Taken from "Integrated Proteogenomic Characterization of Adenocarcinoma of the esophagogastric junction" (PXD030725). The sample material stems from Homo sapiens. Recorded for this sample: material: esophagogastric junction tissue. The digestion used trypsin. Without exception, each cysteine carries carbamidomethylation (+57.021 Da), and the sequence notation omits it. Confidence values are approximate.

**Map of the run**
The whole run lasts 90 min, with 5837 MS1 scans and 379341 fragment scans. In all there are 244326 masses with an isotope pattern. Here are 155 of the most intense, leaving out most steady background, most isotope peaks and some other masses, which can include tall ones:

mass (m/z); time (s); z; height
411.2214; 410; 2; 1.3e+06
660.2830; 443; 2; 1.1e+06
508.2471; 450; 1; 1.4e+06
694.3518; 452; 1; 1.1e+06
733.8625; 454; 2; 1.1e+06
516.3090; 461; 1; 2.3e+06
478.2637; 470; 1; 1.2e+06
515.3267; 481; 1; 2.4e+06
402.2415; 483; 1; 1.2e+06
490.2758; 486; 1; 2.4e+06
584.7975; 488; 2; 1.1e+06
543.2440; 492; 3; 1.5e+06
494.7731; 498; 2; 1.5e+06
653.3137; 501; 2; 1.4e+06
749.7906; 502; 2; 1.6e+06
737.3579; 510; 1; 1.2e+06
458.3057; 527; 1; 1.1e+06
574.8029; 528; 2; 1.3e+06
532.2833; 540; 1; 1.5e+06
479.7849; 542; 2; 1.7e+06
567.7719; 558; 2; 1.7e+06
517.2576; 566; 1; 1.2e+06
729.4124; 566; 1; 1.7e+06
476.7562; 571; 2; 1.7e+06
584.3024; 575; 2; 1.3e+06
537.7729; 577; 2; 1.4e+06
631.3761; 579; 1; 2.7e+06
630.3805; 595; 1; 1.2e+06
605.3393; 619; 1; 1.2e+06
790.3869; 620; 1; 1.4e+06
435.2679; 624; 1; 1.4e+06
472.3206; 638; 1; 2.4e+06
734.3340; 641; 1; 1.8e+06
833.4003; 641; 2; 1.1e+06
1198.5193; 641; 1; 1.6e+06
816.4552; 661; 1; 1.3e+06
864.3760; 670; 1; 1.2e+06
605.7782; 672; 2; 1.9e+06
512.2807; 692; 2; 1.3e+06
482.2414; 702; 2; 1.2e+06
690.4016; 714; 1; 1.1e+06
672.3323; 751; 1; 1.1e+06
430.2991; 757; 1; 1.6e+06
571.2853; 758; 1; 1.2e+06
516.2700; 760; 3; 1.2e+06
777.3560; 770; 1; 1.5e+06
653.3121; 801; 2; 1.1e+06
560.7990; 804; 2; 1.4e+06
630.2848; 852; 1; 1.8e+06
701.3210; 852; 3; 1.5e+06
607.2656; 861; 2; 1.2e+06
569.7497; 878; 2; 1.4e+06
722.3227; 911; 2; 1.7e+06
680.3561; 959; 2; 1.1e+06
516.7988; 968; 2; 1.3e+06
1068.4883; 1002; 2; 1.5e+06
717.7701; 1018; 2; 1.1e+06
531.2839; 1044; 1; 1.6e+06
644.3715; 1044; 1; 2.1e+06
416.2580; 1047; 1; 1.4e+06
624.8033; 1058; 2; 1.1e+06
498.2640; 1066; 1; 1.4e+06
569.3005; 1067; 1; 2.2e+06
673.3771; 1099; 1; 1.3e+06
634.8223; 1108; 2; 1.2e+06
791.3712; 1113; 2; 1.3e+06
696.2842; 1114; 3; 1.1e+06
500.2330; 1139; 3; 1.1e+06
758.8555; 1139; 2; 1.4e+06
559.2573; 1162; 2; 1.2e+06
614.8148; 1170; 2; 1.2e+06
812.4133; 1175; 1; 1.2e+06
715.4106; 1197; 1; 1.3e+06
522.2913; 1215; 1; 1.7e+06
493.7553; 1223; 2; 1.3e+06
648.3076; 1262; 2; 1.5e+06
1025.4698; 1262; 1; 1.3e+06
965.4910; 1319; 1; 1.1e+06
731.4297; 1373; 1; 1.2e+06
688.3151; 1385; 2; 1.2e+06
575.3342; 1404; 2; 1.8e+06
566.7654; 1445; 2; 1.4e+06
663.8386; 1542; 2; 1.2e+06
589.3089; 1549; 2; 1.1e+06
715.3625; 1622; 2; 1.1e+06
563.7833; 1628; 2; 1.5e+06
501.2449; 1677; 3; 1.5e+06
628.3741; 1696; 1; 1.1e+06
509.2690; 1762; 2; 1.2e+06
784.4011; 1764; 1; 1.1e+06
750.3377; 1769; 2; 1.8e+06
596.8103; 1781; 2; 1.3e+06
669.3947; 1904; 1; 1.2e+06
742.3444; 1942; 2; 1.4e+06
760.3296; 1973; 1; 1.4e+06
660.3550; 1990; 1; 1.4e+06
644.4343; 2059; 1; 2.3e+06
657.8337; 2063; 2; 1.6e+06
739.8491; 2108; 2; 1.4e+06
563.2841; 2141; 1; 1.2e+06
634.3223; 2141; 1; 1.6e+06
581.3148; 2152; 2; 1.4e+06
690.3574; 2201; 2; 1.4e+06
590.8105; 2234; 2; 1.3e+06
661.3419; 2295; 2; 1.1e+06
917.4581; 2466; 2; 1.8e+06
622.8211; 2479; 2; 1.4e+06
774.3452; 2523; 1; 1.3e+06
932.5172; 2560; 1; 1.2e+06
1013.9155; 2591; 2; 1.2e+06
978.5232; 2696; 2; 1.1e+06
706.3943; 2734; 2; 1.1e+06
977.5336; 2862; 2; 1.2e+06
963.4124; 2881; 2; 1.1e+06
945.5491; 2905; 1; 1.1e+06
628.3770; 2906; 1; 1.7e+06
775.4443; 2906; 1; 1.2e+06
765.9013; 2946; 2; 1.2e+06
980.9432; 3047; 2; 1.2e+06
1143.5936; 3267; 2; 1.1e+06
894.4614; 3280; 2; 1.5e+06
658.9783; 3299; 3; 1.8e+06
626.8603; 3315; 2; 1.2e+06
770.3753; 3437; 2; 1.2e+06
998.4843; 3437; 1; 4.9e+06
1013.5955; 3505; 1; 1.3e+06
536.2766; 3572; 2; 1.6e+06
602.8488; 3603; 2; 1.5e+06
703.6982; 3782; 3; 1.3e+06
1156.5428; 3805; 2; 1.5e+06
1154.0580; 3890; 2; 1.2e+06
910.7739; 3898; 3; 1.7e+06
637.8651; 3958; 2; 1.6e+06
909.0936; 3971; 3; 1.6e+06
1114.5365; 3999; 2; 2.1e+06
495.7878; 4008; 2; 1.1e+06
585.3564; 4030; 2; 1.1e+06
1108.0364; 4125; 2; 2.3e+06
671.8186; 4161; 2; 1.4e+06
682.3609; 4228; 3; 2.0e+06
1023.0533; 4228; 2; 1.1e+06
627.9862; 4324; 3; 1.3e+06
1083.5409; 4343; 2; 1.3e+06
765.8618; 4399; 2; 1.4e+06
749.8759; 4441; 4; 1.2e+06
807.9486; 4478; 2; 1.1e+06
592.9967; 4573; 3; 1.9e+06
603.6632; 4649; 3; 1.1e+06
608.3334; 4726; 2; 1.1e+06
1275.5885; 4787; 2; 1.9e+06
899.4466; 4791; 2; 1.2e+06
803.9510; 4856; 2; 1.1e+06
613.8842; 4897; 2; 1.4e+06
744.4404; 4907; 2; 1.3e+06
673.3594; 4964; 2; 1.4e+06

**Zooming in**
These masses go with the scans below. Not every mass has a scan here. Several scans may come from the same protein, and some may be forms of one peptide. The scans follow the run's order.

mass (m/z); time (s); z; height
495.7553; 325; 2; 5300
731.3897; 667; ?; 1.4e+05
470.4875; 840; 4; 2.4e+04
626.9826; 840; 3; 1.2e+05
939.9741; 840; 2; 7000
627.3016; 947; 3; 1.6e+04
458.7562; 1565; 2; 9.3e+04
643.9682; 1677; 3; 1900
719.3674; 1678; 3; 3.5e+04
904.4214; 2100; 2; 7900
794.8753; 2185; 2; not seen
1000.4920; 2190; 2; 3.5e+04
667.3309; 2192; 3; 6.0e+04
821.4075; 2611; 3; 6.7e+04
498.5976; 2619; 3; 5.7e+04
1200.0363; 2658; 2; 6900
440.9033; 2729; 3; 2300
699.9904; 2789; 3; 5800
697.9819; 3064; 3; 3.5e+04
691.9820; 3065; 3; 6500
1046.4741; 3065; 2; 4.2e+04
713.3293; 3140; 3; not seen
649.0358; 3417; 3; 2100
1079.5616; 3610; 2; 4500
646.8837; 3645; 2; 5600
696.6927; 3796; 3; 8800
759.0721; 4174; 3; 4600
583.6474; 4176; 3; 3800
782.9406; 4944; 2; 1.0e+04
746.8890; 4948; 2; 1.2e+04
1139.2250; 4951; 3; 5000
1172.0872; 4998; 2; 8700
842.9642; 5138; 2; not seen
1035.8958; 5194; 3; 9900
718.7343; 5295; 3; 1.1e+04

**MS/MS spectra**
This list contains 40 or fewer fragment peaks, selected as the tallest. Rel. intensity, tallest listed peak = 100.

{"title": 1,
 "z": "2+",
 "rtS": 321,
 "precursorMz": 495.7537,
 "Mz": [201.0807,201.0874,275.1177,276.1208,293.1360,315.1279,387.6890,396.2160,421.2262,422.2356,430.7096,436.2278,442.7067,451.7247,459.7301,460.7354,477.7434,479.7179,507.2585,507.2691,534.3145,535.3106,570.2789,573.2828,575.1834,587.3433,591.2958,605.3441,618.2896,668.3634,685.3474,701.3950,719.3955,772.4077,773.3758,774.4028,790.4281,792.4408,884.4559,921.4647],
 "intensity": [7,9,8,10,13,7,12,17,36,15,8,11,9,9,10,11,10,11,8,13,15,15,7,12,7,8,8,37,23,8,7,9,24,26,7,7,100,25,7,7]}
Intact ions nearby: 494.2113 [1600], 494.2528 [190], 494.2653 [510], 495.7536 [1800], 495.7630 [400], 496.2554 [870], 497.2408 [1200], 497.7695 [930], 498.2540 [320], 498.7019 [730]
Proposed peptide: AEANALHHK
Estimated probability: 99%
Identified fragments: b2 201.0874; int EAN 315.1279; y3 421.2262; int NALH 436.2278; y8-NH3(2+) 451.7247; y4 534.3145; b6 570.2789; y5 605.3441; y6 719.3955; y7 790.4281

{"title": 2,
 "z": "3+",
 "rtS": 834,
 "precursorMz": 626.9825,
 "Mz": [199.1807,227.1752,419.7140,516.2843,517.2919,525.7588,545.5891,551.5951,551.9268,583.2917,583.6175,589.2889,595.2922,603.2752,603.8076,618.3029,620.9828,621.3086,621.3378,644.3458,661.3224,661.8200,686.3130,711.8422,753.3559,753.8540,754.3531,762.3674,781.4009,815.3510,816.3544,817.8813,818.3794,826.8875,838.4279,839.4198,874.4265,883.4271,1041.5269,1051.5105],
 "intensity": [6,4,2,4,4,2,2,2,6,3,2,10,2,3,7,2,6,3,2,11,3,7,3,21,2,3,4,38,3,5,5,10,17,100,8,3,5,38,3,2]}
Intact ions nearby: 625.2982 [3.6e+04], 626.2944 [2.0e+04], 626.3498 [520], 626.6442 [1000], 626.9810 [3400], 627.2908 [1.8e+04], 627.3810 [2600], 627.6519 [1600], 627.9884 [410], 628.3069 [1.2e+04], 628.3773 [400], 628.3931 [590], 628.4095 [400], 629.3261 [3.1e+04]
Proposed peptide: LLETTDRPDGHQNNLR
Estimated probability: 99%
Identified fragments: a2 199.1807; b2 227.1752; y7(2+) 419.7140; y4 516.2843; y9(2+) 525.7588; y14(3+) 551.5951; y15(3+) 589.2889; y10-NH3(2+) 595.2922; y10(2+) 603.8076; b11(2+) 618.3029; parent-H2O(3+) 620.9828; parent-NH3(3+) 621.3086; y5 644.3458; y11(2+) 661.3224; y12(2+) 711.8422; y13-H2O(2+) 753.3559; y13-NH3(2+) 753.8540; y13-NH3(2+) M+1 754.3531; y13(2+) 762.3674; y6 781.4009; y14-H2O(2+) 817.8813; y14-NH3(2+) 818.3794; y14(2+) 826.8875; y7 838.4279; y15-H2O(2+) 874.4265; y15(2+) 883.4271; b9 1041.5269

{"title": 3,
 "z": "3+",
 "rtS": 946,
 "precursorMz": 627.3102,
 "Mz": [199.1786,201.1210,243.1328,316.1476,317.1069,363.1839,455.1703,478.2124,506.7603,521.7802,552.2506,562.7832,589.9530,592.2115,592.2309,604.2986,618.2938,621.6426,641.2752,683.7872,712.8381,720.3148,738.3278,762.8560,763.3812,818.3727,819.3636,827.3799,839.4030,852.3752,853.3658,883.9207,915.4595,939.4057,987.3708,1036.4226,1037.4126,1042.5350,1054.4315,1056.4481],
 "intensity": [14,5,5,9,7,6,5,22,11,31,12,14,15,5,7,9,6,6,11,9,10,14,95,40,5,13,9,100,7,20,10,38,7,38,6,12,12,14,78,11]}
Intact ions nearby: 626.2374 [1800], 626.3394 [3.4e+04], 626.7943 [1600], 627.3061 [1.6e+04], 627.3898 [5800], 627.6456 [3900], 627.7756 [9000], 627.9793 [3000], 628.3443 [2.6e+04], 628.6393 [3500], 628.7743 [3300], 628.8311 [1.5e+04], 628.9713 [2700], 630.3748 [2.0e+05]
Proposed peptide: LLETTDRPDGHQN(deam)NLR
Estimated probability: 50%
Lower-ranked matches: LLETTDRPDGHQNN(deam)LR [20%]; LLETTDRPDGHQ(deam)NNLR [20%]
These differ only in where the modification sits.
Identified fragments (top candidate): a2 199.1786; y10(2+) 604.2986; b11(2+) 618.2938; parent-NH3(3+) 621.6426; y13(2+) 762.8560; y14-H2O(2+) 818.3727; y14(2+) 827.3799; y7 839.4030; y15(2+) 883.9207

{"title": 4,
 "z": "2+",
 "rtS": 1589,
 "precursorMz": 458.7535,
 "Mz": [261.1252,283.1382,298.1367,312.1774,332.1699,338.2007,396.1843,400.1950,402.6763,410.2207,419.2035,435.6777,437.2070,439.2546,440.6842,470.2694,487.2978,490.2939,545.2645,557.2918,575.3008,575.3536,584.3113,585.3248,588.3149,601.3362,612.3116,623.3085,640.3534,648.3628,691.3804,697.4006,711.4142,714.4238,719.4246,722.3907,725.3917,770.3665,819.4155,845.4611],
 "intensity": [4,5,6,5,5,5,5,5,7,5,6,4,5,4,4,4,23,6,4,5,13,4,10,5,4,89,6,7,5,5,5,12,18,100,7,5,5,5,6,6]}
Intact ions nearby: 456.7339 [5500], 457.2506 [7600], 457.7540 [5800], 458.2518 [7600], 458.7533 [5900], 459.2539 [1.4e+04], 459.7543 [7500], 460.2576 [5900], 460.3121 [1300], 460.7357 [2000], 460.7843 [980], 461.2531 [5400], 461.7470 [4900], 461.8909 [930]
Proposed peptide: AMLNNVVR
Estimated probability: 99%
Identified fragments: y4-NH3 470.2694; y4 487.2978; y5-NH3 584.3113; y5 601.3362; y6-NH3 697.4006; y6 714.4238; y7 845.4611

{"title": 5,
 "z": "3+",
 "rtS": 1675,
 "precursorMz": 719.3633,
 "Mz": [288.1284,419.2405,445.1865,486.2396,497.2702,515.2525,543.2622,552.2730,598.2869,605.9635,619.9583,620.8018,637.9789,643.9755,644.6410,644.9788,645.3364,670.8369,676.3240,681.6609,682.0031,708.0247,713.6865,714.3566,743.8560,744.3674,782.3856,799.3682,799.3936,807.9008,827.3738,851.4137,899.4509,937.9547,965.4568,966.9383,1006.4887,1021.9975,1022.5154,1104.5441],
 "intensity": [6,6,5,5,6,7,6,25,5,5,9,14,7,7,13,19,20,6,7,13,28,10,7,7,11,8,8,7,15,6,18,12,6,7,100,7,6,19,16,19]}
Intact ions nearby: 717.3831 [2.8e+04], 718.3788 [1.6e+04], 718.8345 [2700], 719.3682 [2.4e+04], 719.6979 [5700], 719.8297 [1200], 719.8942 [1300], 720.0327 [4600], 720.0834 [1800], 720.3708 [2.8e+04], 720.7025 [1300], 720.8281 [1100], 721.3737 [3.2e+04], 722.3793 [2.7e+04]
Proposed peptide: LLGGNSQFVHPSHHPEIMR
Estimated probability: 99%
Identified fragments: y3 419.2405; y9-H2O(2+) 543.2622; y9(2+) 552.2730; y10(2+) 620.8018; y17(3+) 643.9755; y5 645.3364; parent-NH3(3+) 713.6865; y13(2+) 807.9008; y14(2+) 851.4137; b9-NH3 899.4509; y17(2+) 965.4568; y8 1006.4887; y18(2+) 1021.9975

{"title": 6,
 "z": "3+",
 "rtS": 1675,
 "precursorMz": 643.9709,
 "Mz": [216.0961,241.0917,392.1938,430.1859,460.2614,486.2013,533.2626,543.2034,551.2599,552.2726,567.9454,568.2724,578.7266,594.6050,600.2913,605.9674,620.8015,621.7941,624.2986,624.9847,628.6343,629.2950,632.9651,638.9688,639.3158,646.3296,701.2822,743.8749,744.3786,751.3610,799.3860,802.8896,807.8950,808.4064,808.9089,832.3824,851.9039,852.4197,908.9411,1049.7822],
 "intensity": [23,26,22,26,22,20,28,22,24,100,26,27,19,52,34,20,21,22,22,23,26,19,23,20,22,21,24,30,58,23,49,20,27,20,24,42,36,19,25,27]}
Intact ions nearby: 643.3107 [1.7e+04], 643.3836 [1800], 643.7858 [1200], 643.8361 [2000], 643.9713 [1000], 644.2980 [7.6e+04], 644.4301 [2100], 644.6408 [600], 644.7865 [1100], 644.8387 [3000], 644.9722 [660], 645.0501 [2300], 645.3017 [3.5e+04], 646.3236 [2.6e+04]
Relative to scan 5, this peptide measures about 226.18 Da lighter. The two peak together, so the shorter may have broken off the longer in the ion source. Shared peaks include that scan's y9(2+), y10(2+) and y13(2+).
Proposed peptide: GGNSQFVHPSHHPEIMR
Estimated probability: 65%
Lower-ranked matches: something unlisted [35%]
Identified fragments: y9(2+) 552.2726; y14(3+) 567.9454; y10(2+) 620.8015; y12(2+) 743.8749; y13-NH3(2+) 799.3860; y13(2+) 807.8950

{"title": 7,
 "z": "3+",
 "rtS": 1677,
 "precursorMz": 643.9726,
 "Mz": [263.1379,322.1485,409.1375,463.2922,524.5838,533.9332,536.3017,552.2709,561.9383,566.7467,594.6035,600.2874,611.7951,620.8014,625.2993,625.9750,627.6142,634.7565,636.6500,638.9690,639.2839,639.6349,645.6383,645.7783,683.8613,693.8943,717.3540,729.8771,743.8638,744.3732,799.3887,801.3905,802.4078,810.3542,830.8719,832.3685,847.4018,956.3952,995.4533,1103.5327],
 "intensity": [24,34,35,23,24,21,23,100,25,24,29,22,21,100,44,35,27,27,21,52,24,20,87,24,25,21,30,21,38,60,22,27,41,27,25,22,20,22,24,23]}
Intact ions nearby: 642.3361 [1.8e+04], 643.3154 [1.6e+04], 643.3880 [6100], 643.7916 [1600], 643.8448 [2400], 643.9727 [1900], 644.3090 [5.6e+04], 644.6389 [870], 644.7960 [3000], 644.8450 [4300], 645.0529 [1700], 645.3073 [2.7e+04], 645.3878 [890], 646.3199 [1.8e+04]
Proposed peptide: GGNSQFVHPSHHPEIMR
Estimated probability: 60%
Lower-ranked matches: something unlisted [40%]
Identified fragments: int HPS 322.1485; y9(2+) 552.2709; y10-H2O(2+) 611.7951; y10(2+) 620.8014; y12(2+) 743.8638; y13-NH3(2+) 799.3887; b8-NH3 810.3542; y9 1103.5327

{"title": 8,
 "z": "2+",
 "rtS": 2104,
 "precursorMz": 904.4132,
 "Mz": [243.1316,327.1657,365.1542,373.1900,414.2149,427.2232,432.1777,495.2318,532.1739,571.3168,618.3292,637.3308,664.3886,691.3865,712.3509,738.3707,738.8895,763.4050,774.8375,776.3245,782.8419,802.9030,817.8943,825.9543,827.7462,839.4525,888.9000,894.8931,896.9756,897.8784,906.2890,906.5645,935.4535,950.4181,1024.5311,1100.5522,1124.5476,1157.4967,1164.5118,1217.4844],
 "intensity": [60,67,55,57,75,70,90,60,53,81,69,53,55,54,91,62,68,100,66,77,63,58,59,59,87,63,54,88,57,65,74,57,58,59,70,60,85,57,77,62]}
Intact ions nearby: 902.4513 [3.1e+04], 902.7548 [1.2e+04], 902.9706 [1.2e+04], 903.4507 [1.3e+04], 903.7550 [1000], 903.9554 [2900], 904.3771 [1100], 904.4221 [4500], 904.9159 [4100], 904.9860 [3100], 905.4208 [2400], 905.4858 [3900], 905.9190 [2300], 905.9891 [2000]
Proposed peptide: IMQVVCEATQCPDTR
Estimated probability: 25%
Lower-ranked matches: something unlisted [75%]
Identified fragments: b3 373.1900; b5 571.3168; y6 776.3245

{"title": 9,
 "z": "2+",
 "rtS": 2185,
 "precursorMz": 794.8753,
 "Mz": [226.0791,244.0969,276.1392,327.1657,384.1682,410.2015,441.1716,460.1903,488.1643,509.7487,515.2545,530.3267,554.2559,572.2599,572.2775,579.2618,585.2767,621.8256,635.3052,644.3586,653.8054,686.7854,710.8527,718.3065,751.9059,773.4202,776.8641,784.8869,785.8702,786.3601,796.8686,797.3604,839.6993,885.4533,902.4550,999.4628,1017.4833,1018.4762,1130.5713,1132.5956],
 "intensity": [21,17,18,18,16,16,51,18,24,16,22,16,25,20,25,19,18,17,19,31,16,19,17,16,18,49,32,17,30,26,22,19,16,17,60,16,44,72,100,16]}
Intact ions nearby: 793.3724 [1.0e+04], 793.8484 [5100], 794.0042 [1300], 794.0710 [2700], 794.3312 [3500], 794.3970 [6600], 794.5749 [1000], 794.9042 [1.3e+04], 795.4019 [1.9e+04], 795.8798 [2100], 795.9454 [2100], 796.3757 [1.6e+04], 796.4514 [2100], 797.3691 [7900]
Proposed peptide: ENSQLDEENLELR
Estimated probability: 99%
Identified fragments: b2-H2O 226.0791; b2 244.0969; b4-H2O 441.1716; int DEEN 488.1643; y4 530.3267; b5-H2O 554.2559; b5 572.2599; y6 773.4202; parent-H2O(2+) 785.8702; parent-NH3(2+) 786.3601; y7 902.4550; y8-H2O 999.4628; y8 1017.4833; y9 1130.5713

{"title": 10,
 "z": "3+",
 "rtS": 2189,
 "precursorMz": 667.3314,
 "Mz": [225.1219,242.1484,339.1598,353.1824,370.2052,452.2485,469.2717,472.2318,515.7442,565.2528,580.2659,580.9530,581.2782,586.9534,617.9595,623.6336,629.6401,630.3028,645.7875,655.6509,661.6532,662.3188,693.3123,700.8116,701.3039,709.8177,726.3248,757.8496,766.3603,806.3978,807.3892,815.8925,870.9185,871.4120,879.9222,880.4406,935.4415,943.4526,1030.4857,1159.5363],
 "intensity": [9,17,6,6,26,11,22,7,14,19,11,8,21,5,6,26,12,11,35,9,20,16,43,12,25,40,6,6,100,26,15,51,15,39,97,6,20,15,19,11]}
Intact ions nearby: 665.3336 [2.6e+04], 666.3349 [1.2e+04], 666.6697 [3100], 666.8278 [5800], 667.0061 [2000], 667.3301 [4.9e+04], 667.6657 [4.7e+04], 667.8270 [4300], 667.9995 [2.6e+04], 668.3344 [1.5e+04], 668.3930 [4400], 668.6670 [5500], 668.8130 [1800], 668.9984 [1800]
Proposed peptide: LQQVLQMESHIQSTSDR
Estimated probability: 99%
Identified fragments: b2-NH3 225.1219; b2 242.1484; b3-NH3 353.1824; b3 370.2052; b4-NH3 452.2485; b4 469.2717; y8(2+) 472.2318; y9(2+) 515.7442; y5 565.2528; y10(2+) 580.2659; y15(3+) 586.9534; y16(3+) 629.6401; y11(2+) 645.7875; parent-NH3(3+) 661.6532; y6 693.3123; y12-H2O(2+) 700.8116; y12-NH3(2+) 701.3039; y12(2+) 709.8177; y13-NH3(2+) 757.8496; y13(2+) 766.3603; y7 806.3978; y14-NH3(2+) 807.3892; y14(2+) 815.8925; y15-H2O(2+) 870.9185; y15-NH3(2+) 871.4120; y15(2+) 879.9222; y16-NH3(2+) 935.4415; y8 943.4526; y9 1030.4857; y10 1159.5363

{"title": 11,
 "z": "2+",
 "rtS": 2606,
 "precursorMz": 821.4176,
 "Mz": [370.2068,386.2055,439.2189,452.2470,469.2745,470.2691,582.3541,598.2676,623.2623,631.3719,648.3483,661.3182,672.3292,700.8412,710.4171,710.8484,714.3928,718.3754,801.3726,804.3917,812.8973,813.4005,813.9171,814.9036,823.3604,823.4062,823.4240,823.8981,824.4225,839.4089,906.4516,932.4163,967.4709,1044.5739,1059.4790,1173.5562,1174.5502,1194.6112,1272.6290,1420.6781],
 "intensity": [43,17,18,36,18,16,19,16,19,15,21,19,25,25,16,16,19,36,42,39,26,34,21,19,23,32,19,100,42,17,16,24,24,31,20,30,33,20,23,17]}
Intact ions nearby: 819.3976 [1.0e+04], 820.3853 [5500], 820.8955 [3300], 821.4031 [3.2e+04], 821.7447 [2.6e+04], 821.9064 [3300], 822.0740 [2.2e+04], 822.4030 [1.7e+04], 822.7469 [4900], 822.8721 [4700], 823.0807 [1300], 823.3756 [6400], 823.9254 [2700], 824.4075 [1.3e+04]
Relative to scan 10, the neutral mass is about 358.15 Da lighter. Recurring here: scan 10's b3 and b4. Moved by the same mass, divided by the ion's charge: that scan's y9 to 672.3292 (y6 here), y10 to 801.3726 (y7 here), y15(2+) to 700.8412 (y12(2+) here).
Proposed peptide: LQQVLQMESHIQST
Estimated probability: 99%
Identified fragments: b3 370.2068; b4-NH3 452.2470; b4 469.2745; b5 582.3541; y6 672.3292; y12(2+) 700.8412; b6 710.4171; b12(2+) 718.3754; y7 801.3726; parent-NH3(2+) 812.8973; parent-NH3(2+) M+1 813.4005; b7-NH3 824.4225; y8 932.4163; y10 1173.5562; y10 M+1 1174.5502; b10 1194.6112; y11 1272.6290

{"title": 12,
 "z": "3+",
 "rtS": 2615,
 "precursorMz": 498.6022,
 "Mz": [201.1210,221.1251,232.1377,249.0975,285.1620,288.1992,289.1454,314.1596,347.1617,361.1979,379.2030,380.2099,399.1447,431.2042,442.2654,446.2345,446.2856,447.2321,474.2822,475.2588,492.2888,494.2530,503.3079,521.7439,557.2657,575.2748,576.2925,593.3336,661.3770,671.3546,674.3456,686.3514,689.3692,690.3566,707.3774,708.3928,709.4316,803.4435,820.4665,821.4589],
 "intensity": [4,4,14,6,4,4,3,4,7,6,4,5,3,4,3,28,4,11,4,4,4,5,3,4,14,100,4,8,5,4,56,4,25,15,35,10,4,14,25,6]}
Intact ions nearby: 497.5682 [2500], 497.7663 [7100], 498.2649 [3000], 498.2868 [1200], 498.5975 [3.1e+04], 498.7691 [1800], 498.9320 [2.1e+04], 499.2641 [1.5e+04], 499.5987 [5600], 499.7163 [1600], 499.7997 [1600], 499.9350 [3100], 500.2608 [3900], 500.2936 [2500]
Proposed peptide: QHLLTNLVEVDGR
Estimated probability: 99%
Identified fragments: y2 232.1377; b2-NH3 249.0975; y3 347.1617; b3-H2O 361.1979; b3 379.2030; int LLTN 442.2654; y4 446.2345; b4-H2O 474.2822; b4-NH3 475.2588; b4 492.2888; y5-H2O 557.2657; y5 575.2748; b5 593.3336; y6 674.3456; b6-H2O 689.3692; b6-NH3 690.3566; b6 707.3774; b7-NH3 803.4435; b7 820.4665

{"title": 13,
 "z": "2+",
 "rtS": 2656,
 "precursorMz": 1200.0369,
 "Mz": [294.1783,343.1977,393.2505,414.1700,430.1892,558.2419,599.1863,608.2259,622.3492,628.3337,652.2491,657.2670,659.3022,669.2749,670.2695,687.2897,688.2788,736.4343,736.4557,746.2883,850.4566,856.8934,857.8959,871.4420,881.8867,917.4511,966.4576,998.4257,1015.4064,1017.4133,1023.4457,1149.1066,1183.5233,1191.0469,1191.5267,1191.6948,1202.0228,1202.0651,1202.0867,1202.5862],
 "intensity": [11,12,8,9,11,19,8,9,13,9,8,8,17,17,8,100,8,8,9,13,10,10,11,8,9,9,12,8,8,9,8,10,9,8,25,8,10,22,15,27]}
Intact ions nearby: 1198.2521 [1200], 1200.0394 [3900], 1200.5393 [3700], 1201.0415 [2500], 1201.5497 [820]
Proposed peptide: VEQNSEPCAGSSSESDLQTVFK
Estimated probability: 90%
Identified fragments: y2 294.1783; y3 393.2505; b5 558.2419; y5 622.3492; b6-H2O 669.2749; b6-NH3 670.2695; b6 687.2897; y7 850.4566; y16(2+) 856.8934; b9 1015.4064; parent-NH3(2+) 1191.5267

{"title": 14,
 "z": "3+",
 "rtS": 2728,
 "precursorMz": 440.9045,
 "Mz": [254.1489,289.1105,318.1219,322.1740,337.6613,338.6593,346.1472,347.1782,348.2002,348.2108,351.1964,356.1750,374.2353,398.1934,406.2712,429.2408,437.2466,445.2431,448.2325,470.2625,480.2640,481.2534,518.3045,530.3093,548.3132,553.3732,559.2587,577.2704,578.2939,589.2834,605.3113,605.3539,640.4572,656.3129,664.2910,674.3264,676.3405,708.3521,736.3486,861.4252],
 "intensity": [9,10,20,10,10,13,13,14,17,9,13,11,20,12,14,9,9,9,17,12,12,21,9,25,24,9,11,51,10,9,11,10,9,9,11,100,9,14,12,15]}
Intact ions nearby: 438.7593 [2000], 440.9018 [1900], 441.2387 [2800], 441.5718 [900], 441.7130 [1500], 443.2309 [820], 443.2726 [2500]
Proposed peptide: PHLLSVPELCR
Estimated probability: 99%
Identified fragments: y2-NH3 318.1219; y5(2+) 337.6613; b3 348.2002; b8(2+) 437.2466; y3 448.2325; b5-H2O 530.3093; b5 548.3132; y4-H2O 559.2587; y4 577.2704; y5-H2O 656.3129; y5 674.3264

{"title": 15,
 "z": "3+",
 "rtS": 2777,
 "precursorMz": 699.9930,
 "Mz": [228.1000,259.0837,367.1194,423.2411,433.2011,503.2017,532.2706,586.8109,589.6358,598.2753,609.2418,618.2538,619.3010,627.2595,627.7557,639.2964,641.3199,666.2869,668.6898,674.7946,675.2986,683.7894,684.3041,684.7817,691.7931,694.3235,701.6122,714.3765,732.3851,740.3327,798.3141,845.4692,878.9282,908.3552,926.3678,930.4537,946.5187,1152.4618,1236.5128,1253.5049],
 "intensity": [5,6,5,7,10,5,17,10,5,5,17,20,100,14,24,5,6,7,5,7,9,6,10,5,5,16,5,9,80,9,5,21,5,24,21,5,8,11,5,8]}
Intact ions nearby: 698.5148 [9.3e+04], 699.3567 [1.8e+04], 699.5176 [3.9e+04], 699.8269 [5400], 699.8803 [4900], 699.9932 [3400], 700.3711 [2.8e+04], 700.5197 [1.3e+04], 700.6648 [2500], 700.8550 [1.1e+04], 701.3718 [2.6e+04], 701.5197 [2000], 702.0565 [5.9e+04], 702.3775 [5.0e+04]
Proposed peptide: EEAGLHCEPETLLSVEER
Estimated probability: 90%
Identified fragments: y7(2+) 423.2411; y3 433.2011; b9-H2O(2+) 503.2017; y4 532.2706; y10(2+) 586.8109; b11-H2O(2+) 618.2538; y5 619.3010; b11(2+) 627.2595; b12-H2O(2+) 674.7946; b12-H2O(2+) M+1 675.2986; b12(2+) 683.7894; parent-NH3(3+) 694.3235; y6-H2O 714.3765; y6 732.3851; b13(2+) 740.3327; y7 845.4692; b8-H2O 908.3552; b8 926.3678; y8 946.5187; b10 1152.4618; b11 1253.5049

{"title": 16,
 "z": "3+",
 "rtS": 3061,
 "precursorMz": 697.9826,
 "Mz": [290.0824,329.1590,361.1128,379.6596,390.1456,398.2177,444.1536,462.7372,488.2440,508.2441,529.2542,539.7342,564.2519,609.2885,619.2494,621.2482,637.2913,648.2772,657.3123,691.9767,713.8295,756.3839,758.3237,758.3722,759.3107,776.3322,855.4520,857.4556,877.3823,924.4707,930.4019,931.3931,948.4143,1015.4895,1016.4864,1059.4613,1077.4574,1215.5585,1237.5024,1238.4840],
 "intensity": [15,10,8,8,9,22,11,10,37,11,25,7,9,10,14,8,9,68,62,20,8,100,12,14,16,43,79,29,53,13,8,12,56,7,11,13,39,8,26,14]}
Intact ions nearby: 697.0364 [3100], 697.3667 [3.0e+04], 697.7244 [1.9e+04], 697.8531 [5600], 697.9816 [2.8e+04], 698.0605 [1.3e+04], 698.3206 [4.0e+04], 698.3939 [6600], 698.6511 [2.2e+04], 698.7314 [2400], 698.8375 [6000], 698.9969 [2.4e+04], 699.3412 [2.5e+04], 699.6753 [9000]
Proposed peptide: HFIMQVVCEATQCPDTR
Estimated probability: 99%
Identified fragments: b5(2+) 329.1590; y6-H2O(2+) 379.6596; int TQC 390.1456; b3 398.2177; y4 488.2440; b8(2+) 508.2441; b4 529.2542; b9-NH3(2+) 564.2519; y10(2+) 619.2494; y5 648.2772; b5 657.3123; parent-H2O(3+) 691.9767; b12-H2O(2+) 713.8295; b6 756.3839; y6-H2O 758.3237; y6-NH3 759.3107; y6 776.3322; b7 855.4520; y7 877.3823; y8-H2O 930.4019; y8-NH3 931.3931; y8 948.4143; b8 1015.4895; y9-H2O 1059.4613; y9 1077.4574; b10 1215.5585; y10 1237.5024

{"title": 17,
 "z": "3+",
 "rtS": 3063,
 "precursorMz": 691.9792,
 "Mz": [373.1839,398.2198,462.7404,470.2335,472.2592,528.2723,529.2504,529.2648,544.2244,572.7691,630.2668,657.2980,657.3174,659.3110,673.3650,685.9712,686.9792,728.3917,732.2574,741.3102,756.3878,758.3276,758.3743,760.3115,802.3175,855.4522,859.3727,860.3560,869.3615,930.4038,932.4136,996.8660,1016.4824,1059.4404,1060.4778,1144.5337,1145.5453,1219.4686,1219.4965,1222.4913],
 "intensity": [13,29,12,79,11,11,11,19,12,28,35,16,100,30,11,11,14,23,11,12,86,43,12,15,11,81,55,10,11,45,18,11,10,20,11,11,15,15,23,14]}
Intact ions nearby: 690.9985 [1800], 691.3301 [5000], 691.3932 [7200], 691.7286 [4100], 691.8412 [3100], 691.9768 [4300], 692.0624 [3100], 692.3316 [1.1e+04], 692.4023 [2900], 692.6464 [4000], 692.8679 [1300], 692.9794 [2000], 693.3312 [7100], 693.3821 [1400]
Proposed peptide: HFIMQVVCEATQCPDT(-h2o)R
Estimated probability: 50%
Lower-ranked matches: HFIMQVVCEATQCPD(-h2o)TR [40%]
These differ only in where the modification sits.
Identified fragments (top candidate): y3 373.1839; b3 398.2198; y4 470.2335; int IMQV 472.2592; b4 529.2648; b9(2+) 572.7691; y5 630.2668; b5 657.3174; parent-H2O(3+) 685.9712; a6 728.3917; y6-NH3 741.3102; b6 756.3878; y6 758.3276; b7 855.4522; y7 859.3727; y8 930.4038; y9 1059.4404; b9 1144.5337; b9 M+1 1145.5453; y10 1219.4965

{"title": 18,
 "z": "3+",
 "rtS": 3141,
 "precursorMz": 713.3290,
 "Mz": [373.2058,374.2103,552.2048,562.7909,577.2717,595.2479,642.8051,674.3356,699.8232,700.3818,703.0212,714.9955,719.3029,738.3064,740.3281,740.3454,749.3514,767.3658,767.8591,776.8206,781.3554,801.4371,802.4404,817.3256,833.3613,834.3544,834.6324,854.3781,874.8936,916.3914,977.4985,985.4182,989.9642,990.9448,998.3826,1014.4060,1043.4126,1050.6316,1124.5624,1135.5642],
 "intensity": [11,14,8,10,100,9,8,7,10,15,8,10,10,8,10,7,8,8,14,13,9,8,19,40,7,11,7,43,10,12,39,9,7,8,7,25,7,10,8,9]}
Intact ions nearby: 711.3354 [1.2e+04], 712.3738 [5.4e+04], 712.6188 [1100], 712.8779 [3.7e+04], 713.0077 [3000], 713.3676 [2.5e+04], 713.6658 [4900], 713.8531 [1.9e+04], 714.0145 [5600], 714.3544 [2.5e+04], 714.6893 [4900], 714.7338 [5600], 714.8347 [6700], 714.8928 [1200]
Proposed peptide: AAGSPHLTLEFCNYPSSMR
Estimated probability: 90%
Identified fragments: b11(2+) 562.7909; y5 577.2717; b12(2+) 642.8051; b13(2+) 699.8232; y6 740.3454; b14(2+) 781.3554; y7 854.3781; b10 977.4985; y8 1014.4060; b11 1124.5624
Likely co-fragmented peptide: FHM(ox)VDGNVSGEFTDLVPEK, 3+, precursor 712.99. Ions: y3 373.2058; y6 700.3818; b7 817.3256; b8 916.3914

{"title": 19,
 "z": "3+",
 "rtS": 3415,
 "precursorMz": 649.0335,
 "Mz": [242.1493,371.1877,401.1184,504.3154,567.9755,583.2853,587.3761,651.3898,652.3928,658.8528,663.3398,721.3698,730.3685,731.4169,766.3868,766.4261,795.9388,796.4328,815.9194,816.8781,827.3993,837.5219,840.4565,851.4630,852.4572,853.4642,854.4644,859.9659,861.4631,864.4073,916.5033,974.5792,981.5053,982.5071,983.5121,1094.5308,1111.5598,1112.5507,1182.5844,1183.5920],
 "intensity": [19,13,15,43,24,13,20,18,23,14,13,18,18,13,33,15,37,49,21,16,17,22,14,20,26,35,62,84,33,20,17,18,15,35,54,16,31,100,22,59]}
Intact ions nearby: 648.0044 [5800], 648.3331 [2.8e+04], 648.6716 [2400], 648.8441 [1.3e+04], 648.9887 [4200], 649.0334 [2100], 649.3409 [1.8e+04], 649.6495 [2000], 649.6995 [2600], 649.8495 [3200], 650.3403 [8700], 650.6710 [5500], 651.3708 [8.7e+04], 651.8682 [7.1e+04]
Proposed peptide: LLQECLTLHHLVVEIK
Estimated probability: 99%
Identified fragments: y5 587.3761; y12(2+) 731.4169; y13(2+) 795.9388; y7 837.5219; y14(2+) 859.9659; y15(2+) 916.5033; y8 974.5792
Likely co-fragmented peptide: IAEESNFPFIK, 2+, precursor 647.83. Ions: y4 504.3154; y5 651.3898; y7 852.4572; y8 981.5053

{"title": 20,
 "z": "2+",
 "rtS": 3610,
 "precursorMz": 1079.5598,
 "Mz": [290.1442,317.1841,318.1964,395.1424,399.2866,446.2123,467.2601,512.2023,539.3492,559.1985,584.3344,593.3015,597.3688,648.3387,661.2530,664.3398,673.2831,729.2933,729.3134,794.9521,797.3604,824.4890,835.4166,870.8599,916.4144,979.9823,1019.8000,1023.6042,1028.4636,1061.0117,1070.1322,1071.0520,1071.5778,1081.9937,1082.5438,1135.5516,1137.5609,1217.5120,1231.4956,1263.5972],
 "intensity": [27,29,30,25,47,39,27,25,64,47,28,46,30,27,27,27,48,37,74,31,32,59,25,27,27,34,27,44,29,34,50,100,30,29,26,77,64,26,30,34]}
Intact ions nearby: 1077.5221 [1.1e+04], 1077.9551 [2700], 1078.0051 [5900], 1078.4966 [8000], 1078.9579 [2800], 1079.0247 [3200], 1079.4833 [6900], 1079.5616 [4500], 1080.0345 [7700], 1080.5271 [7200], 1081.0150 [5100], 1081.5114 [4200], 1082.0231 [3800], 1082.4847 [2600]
Proposed peptide: no confident match

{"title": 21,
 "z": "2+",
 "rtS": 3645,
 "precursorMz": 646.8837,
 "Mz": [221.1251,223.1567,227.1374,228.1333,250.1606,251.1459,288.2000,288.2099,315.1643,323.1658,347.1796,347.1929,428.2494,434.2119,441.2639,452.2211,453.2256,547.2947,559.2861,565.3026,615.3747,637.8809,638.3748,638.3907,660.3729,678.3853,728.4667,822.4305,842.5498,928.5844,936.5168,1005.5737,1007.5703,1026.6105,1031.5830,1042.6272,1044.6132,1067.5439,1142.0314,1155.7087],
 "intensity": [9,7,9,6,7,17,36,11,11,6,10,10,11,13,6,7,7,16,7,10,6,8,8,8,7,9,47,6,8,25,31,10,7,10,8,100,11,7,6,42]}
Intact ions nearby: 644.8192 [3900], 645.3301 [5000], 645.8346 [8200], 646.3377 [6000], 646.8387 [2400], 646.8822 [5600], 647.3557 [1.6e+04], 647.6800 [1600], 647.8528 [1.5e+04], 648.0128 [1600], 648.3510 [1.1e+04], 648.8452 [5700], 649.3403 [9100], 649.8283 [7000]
Proposed peptide: HLNSILVLDLR
Estimated probability: 99%
Identified fragments: a2 223.1567; int LN 228.1333; b2 251.1459; y2 288.2000; int LNS 315.1643; b3-H2O 347.1796; int LNSI 428.2494; b4-H2O 434.2119; int LVLD 441.2639; b4 452.2211; b5-H2O 547.2947; b5 565.3026; y5 615.3747; parent-H2O(2+) 637.8809; parent-NH3(2+) 638.3748; b6-H2O 660.3729; b6 678.3853; y6 728.4667; y8 928.5844; b9 1005.5737; y9 1042.6272; y10 1155.7087

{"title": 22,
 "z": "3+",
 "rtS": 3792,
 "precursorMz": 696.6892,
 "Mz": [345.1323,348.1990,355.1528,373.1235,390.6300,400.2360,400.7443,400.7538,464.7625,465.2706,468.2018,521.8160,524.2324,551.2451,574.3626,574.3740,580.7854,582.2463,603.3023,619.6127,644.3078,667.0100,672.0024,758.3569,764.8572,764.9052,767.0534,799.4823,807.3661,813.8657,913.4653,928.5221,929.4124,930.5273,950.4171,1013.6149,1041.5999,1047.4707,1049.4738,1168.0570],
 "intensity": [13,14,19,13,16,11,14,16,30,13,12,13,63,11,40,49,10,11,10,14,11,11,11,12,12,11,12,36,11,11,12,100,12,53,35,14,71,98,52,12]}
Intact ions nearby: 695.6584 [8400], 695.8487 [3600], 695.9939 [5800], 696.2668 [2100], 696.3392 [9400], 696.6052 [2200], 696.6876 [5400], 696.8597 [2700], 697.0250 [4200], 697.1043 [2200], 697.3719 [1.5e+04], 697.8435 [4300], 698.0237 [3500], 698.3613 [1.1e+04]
Proposed peptide: HPLILPQELPCDLVCQR
Estimated probability: 90%
Identified fragments: b3 348.1990; b8(2+) 464.7625; y8(2+) 524.2324; b5 574.3740; y9(2+) 580.7854; b7 799.4823; b8 928.5221; y7 950.4171; a9 1013.6149; b9 1041.5999; y8 1047.4707

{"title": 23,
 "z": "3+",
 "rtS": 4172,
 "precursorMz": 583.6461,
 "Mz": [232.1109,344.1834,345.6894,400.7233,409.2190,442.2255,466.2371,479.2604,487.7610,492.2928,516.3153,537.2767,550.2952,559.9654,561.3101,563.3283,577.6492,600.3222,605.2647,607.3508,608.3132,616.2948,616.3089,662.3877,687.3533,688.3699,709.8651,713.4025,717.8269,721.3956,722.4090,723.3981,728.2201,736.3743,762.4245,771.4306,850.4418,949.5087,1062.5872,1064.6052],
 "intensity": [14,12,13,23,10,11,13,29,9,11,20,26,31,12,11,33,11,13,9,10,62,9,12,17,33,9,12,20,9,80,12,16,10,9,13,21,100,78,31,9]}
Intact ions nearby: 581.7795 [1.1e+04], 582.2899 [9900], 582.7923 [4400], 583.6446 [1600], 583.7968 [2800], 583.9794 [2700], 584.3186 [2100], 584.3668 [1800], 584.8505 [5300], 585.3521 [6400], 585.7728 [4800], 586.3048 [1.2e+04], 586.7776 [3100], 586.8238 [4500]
Proposed peptide: AHDILHLVELAAQYR
Estimated probability: 99%
Identified fragments: b6(2+) 344.1834; b7(2+) 400.7233; y3 466.2371; int HDIL 479.2604; y4 537.2767; b5 550.2952; parent-H2O(3+) 577.6492; y10(2+) 600.3222; y5 608.3132; b6 687.3533; y12(2+) 713.4025; y6 721.3956; y7 850.4418; y8 949.5087; y9 1062.5872

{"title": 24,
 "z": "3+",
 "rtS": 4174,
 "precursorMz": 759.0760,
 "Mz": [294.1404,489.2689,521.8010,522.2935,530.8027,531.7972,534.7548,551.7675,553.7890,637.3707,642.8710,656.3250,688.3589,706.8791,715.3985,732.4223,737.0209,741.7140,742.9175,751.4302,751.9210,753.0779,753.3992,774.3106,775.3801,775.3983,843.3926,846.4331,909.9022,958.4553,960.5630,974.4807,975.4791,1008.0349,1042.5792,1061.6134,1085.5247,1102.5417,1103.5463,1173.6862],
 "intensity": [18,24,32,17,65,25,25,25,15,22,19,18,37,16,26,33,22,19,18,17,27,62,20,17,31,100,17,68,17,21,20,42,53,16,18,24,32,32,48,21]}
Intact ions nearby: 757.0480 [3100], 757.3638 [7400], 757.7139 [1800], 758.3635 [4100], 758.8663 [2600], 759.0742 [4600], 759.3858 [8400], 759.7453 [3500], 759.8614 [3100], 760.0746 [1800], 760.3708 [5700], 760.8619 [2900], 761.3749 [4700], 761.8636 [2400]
Proposed peptide: KYLEVVLNTLQQASQAQVDK
Estimated probability: 90%
Identified fragments: y4 489.2689; b9-H2O(2+) 521.8010; b9-NH3(2+) 522.2935; b9(2+) 530.8027; y10(2+) 551.7675; b11-NH3(2+) 642.8710; y6 688.3589; b12-NH3(2+) 706.8791; b12(2+) 715.3985; b6 732.4223; parent-H2O(3+) 753.0779; parent-NH3(3+) 753.3992; y7 775.3983; y8 846.4331; y9 974.4807; b9-H2O 1042.5792; y10-NH3 1085.5247; y10 1102.5417; b10 1173.6862

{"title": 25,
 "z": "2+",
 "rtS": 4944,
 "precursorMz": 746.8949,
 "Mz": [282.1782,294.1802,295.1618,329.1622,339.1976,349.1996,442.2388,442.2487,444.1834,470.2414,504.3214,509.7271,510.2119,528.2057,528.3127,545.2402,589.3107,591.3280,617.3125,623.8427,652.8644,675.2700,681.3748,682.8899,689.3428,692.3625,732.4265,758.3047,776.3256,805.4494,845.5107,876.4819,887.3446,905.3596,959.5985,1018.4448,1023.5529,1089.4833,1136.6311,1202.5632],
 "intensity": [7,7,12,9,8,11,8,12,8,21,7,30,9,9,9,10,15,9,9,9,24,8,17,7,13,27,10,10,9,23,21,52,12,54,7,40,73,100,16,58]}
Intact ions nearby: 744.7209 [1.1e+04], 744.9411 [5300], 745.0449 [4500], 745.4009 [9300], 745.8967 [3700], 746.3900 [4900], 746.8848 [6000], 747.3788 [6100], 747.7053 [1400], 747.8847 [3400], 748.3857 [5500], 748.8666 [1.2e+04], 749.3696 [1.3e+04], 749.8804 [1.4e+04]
Proposed peptide: MGPALFAITIEAMK
Estimated probability: 99%
Identified fragments: int PAL 282.1782; a5 442.2487; b5 470.2414; a6 589.3107; b6 617.3125; y12(2+) 652.8644; y13(2+) 681.3748; y6 692.3625; y7 805.4494; y8 876.4819; y9 1023.5529; y10 1136.6311

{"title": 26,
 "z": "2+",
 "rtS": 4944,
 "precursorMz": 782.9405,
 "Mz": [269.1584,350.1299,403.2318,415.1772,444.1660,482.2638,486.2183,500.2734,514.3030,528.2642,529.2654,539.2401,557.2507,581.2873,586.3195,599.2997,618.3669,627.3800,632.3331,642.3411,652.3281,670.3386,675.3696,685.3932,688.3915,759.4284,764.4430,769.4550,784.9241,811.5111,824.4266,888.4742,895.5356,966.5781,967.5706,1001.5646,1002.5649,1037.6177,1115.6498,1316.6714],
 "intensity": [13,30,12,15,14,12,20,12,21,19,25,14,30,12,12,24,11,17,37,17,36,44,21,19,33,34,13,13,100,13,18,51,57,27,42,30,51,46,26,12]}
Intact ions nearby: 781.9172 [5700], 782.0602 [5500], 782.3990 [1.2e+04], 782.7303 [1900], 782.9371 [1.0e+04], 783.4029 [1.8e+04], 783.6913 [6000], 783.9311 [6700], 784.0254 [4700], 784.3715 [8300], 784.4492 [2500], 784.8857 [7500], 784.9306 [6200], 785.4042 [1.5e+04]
Proposed peptide: LLDGEAALPAVVFLH
Estimated probability: 90%
Identified fragments: y2 269.1584; int LDGE 415.1772; int PAVVF 514.3030; b5 528.2642; b6-H2O 581.2873; b6 599.2997; int PAVVFL 627.3800; a7 642.3411; b7-H2O 652.3281; b7 670.3386; y6 685.3932; y8 895.5356; y9 966.5781; y10 1037.6177

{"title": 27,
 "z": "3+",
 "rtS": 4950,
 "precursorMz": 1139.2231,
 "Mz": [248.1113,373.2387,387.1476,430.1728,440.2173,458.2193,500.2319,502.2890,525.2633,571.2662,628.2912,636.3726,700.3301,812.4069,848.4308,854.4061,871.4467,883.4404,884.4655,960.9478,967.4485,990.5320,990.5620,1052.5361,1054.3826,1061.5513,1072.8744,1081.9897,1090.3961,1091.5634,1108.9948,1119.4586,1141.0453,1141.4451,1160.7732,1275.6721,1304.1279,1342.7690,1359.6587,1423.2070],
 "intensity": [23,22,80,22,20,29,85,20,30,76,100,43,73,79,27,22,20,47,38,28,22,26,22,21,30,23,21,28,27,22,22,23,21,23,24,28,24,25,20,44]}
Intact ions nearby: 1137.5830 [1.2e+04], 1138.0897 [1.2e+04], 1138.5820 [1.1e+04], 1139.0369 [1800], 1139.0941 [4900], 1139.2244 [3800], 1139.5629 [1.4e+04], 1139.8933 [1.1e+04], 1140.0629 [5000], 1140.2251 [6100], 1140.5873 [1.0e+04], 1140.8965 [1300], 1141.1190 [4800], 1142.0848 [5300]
Proposed peptide: (ac)-ASEGLAGALASVLAGQGSSVHSCDSAPAGEPPAPVR
Estimated probability: 90%
Identified fragments: b4 387.1476; b5 500.2319; b6 571.2662; b7 628.2912; y6 636.3726; b9 812.4069; b10 883.4404; y19(2+) 960.9478; y10 990.5320; y11 1061.5513; y22(2+) 1081.9897; y23-NH3(2+) 1108.9948; y30(2+) 1423.2070

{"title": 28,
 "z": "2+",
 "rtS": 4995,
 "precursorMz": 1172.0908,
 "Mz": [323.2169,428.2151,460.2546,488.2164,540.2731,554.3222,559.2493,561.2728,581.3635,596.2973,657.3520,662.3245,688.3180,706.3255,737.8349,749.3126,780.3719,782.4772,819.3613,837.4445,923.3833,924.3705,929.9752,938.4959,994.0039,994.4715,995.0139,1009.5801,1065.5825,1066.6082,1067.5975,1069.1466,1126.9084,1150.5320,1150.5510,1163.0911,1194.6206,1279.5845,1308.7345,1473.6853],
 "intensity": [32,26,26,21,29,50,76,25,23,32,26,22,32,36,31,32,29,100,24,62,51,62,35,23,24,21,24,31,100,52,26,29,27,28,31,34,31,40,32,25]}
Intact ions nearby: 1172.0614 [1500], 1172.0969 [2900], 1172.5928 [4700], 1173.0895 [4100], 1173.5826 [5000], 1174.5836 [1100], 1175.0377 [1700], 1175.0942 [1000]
Proposed peptide: DAAVMAFGCILEGPEPSQLKPL
Estimated probability: 90%
Identified fragments: b5 488.2164; b6 559.2493; y5-NH3 581.3635; b7-H2O 688.3180; b7 706.3255; y7 782.4772; b9 923.3833; y18(2+) 994.0039; y10 1065.5825; parent-H2O(2+) 1163.0911; y11 1194.6206

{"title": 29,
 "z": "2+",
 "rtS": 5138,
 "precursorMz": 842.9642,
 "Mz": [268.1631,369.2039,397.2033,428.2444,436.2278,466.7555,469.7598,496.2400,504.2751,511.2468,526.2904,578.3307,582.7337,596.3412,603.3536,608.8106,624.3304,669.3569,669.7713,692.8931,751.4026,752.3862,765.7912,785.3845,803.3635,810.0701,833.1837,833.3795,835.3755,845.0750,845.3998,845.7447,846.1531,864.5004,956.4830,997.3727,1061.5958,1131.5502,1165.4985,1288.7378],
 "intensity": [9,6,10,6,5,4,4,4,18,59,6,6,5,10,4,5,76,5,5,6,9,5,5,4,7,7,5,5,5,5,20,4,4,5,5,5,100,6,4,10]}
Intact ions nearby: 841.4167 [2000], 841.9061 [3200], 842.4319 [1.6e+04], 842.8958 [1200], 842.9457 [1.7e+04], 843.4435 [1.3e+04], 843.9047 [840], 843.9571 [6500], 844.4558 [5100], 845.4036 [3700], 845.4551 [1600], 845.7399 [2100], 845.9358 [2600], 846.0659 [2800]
Proposed peptide: (+26)-AAVENLPTFLVELSR
Estimated probability: 40%
Lower-ranked matches: something unlisted [60%]
Identified fragments: b3 268.1631; b4 397.2033; y4 504.2751; b5 511.2468; y5 603.3536; b6 624.3304; y9 1061.5958; y11 1288.7378

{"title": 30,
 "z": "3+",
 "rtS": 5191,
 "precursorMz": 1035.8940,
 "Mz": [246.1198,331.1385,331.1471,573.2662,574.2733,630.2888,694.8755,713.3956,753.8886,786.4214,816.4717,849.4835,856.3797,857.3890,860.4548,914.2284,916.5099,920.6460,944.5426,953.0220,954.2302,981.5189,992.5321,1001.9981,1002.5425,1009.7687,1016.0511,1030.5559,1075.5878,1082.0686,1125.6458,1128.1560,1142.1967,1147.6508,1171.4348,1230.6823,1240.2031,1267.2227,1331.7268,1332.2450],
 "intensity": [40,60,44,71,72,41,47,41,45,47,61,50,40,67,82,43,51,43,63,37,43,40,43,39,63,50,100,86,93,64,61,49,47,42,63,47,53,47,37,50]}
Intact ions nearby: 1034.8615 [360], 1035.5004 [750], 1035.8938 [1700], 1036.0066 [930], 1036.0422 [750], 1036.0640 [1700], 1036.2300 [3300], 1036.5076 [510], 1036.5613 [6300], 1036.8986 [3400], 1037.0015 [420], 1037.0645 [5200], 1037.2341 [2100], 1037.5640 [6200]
Proposed peptide: GCILEGPEPSQLKPLVIQAMPTLIELMK
Estimated probability: 90%
Identified fragments: b3 331.1471; b5 573.2662; b6 630.2888; b14(2+) 753.8886; b8 856.3797; b17(2+) 916.5099; y8 944.5426; b19(2+) 1016.0511; y9 1075.5878; y20(2+) 1125.6458; y23(2+) 1267.2227; y24(2+) 1331.7268

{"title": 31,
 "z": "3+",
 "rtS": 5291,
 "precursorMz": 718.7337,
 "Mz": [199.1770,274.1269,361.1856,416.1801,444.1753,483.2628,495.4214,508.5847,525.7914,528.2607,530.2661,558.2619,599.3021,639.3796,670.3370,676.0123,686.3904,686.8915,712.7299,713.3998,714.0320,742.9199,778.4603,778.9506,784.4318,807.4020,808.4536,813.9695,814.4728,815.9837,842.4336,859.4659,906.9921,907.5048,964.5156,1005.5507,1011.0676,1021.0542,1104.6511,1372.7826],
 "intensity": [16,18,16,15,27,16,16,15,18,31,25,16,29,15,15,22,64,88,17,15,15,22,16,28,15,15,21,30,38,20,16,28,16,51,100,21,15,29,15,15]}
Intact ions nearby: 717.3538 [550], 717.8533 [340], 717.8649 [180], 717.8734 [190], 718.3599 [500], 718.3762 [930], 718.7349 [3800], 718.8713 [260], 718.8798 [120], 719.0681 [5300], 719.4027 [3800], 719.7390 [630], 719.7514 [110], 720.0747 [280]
Compared with scan 26, this peptide measures about 589.31 Da heavier. Recurring here: scan 26's b5, b6 and b7.
Proposed peptide: LLDGEAALPAVVFLHGLFGSK
Estimated probability: 90%
Identified fragments: a2 199.1770; b5 528.2607; b6 599.3021; b7 670.3370; y13(2+) 686.3904; y13(2+) M+1 686.8915; parent-H2O(3+) 712.7299; y15(2+) 778.4603; y16(2+) 813.9695; y16(2+) M+1 814.4728; y18(2+) 906.9921; y19(2+) 964.5156; y9 1005.5507; y20(2+) 1021.0542

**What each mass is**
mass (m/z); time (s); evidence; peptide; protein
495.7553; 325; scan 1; AEANALHHK; RETREG2
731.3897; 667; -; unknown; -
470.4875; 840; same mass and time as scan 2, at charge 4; LLETTDRPDGHQNNLR; KPNB1
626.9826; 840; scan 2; LLETTDRPDGHQNNLR; KPNB1
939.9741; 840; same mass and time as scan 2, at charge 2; LLETTDRPDGHQNNLR; KPNB1
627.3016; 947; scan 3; LLETTDRPDGHQN(deam)NLR (site uncertain); KPNB1
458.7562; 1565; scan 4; AMLNNVVR; HTATIP2
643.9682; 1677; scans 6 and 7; GGNSQFVHPSHHPEIMR (uncertain); ABHD11, if the peptide is right
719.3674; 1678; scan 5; LLGGNSQFVHPSHHPEIMR; ABHD11
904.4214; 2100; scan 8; IMQVVCEATQCPDTR (only a guess); KPNB1, if the peptide is right
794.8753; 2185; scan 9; ENSQLDEENLELR; CCDC88A
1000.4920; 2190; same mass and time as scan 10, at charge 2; LQQVLQMESHIQSTSDR; KPNB1
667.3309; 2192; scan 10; LQQVLQMESHIQSTSDR; KPNB1
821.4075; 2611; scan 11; LQQVLQMESHIQST; KPNB1
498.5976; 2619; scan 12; QHLLTNLVEVDGR; ABHD11
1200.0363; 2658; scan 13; VEQNSEPCAGSSSESDLQTVFK; UBR7
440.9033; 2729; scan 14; PHLLSVPELCR; RETREG2
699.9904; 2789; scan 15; EEAGLHCEPETLLSVEER; NUDT18
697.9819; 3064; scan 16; HFIMQVVCEATQCPDTR; KPNB1
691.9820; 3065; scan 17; HFIMQVVCEATQCPDT(-h2o)R (site uncertain); KPNB1
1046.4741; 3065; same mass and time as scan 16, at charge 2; HFIMQVVCEATQCPDTR; KPNB1
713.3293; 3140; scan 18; AAGSPHLTLEFCNYPSSMR; TOE1
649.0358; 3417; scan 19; LLQECLTLHHLVVEIK; NUDT18
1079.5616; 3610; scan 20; unknown; -
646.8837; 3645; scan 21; HLNSILVLDLR; LRRC40
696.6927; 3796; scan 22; HPLILPQELPCDLVCQR; NUDT18
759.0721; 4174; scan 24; KYLEVVLNTLQQASQAQVDK; KPNB1
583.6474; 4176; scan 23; AHDILHLVELAAQYR; NUDT18
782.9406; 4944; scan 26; LLDGEAALPAVVFLH; ABHD11
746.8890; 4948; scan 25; MGPALFAITIEAMK; KPNB1
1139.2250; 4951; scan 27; (ac)-ASEGLAGALASVLAGQGSSVHSCDSAPAGEPPAPVR; NUDT18
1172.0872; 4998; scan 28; DAAVMAFGCILEGPEPSQLKPL; KPNB1
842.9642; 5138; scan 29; (+26)-AAVENLPTFLVELSR (only a guess); KPNB1, if the peptide is right
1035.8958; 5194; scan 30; GCILEGPEPSQLKPLVIQAMPTLIELMK; KPNB1
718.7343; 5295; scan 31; LLDGEAALPAVVFLHGLFGSK; ABHD11

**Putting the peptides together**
- Scans 1 and 14: 2 peptides of Reticulophagy regulator 2 (RETREG2, Q8NC44). These scans cover residues 149-159 and 249-257 of its 543 residues.
- Scans 2, 3, 10, 11, 16, 17, 24, 25, 28 and 30: 8 peptides of Importin subunit beta-1 (KPNB1, Q14974). These scans cover residues 216-232, 256-269, 384-418, 510-525, 558-574 and 730-749 of its 876 residues. Scans 8 and 29 may belong here too.
- Scans 5, 12, 26 and 31: 4 peptides of sn-1-specific diacylglycerol lipase ABHD11 (ABHD11, Q8NFV4). These scans cover residues 50-70, 208-220 and 254-272 of its 306 residues. Scans 6 and 7 may belong here too.
- Scans 15, 19, 22, 23 and 27: 5 peptides of 8-oxo-dGDP phosphatase NUDT18 (NUDT18, Q6ZVK8). These scans cover residues 2-37, 94-111, 156-170, 175-191 and 237-252 of its 323 residues.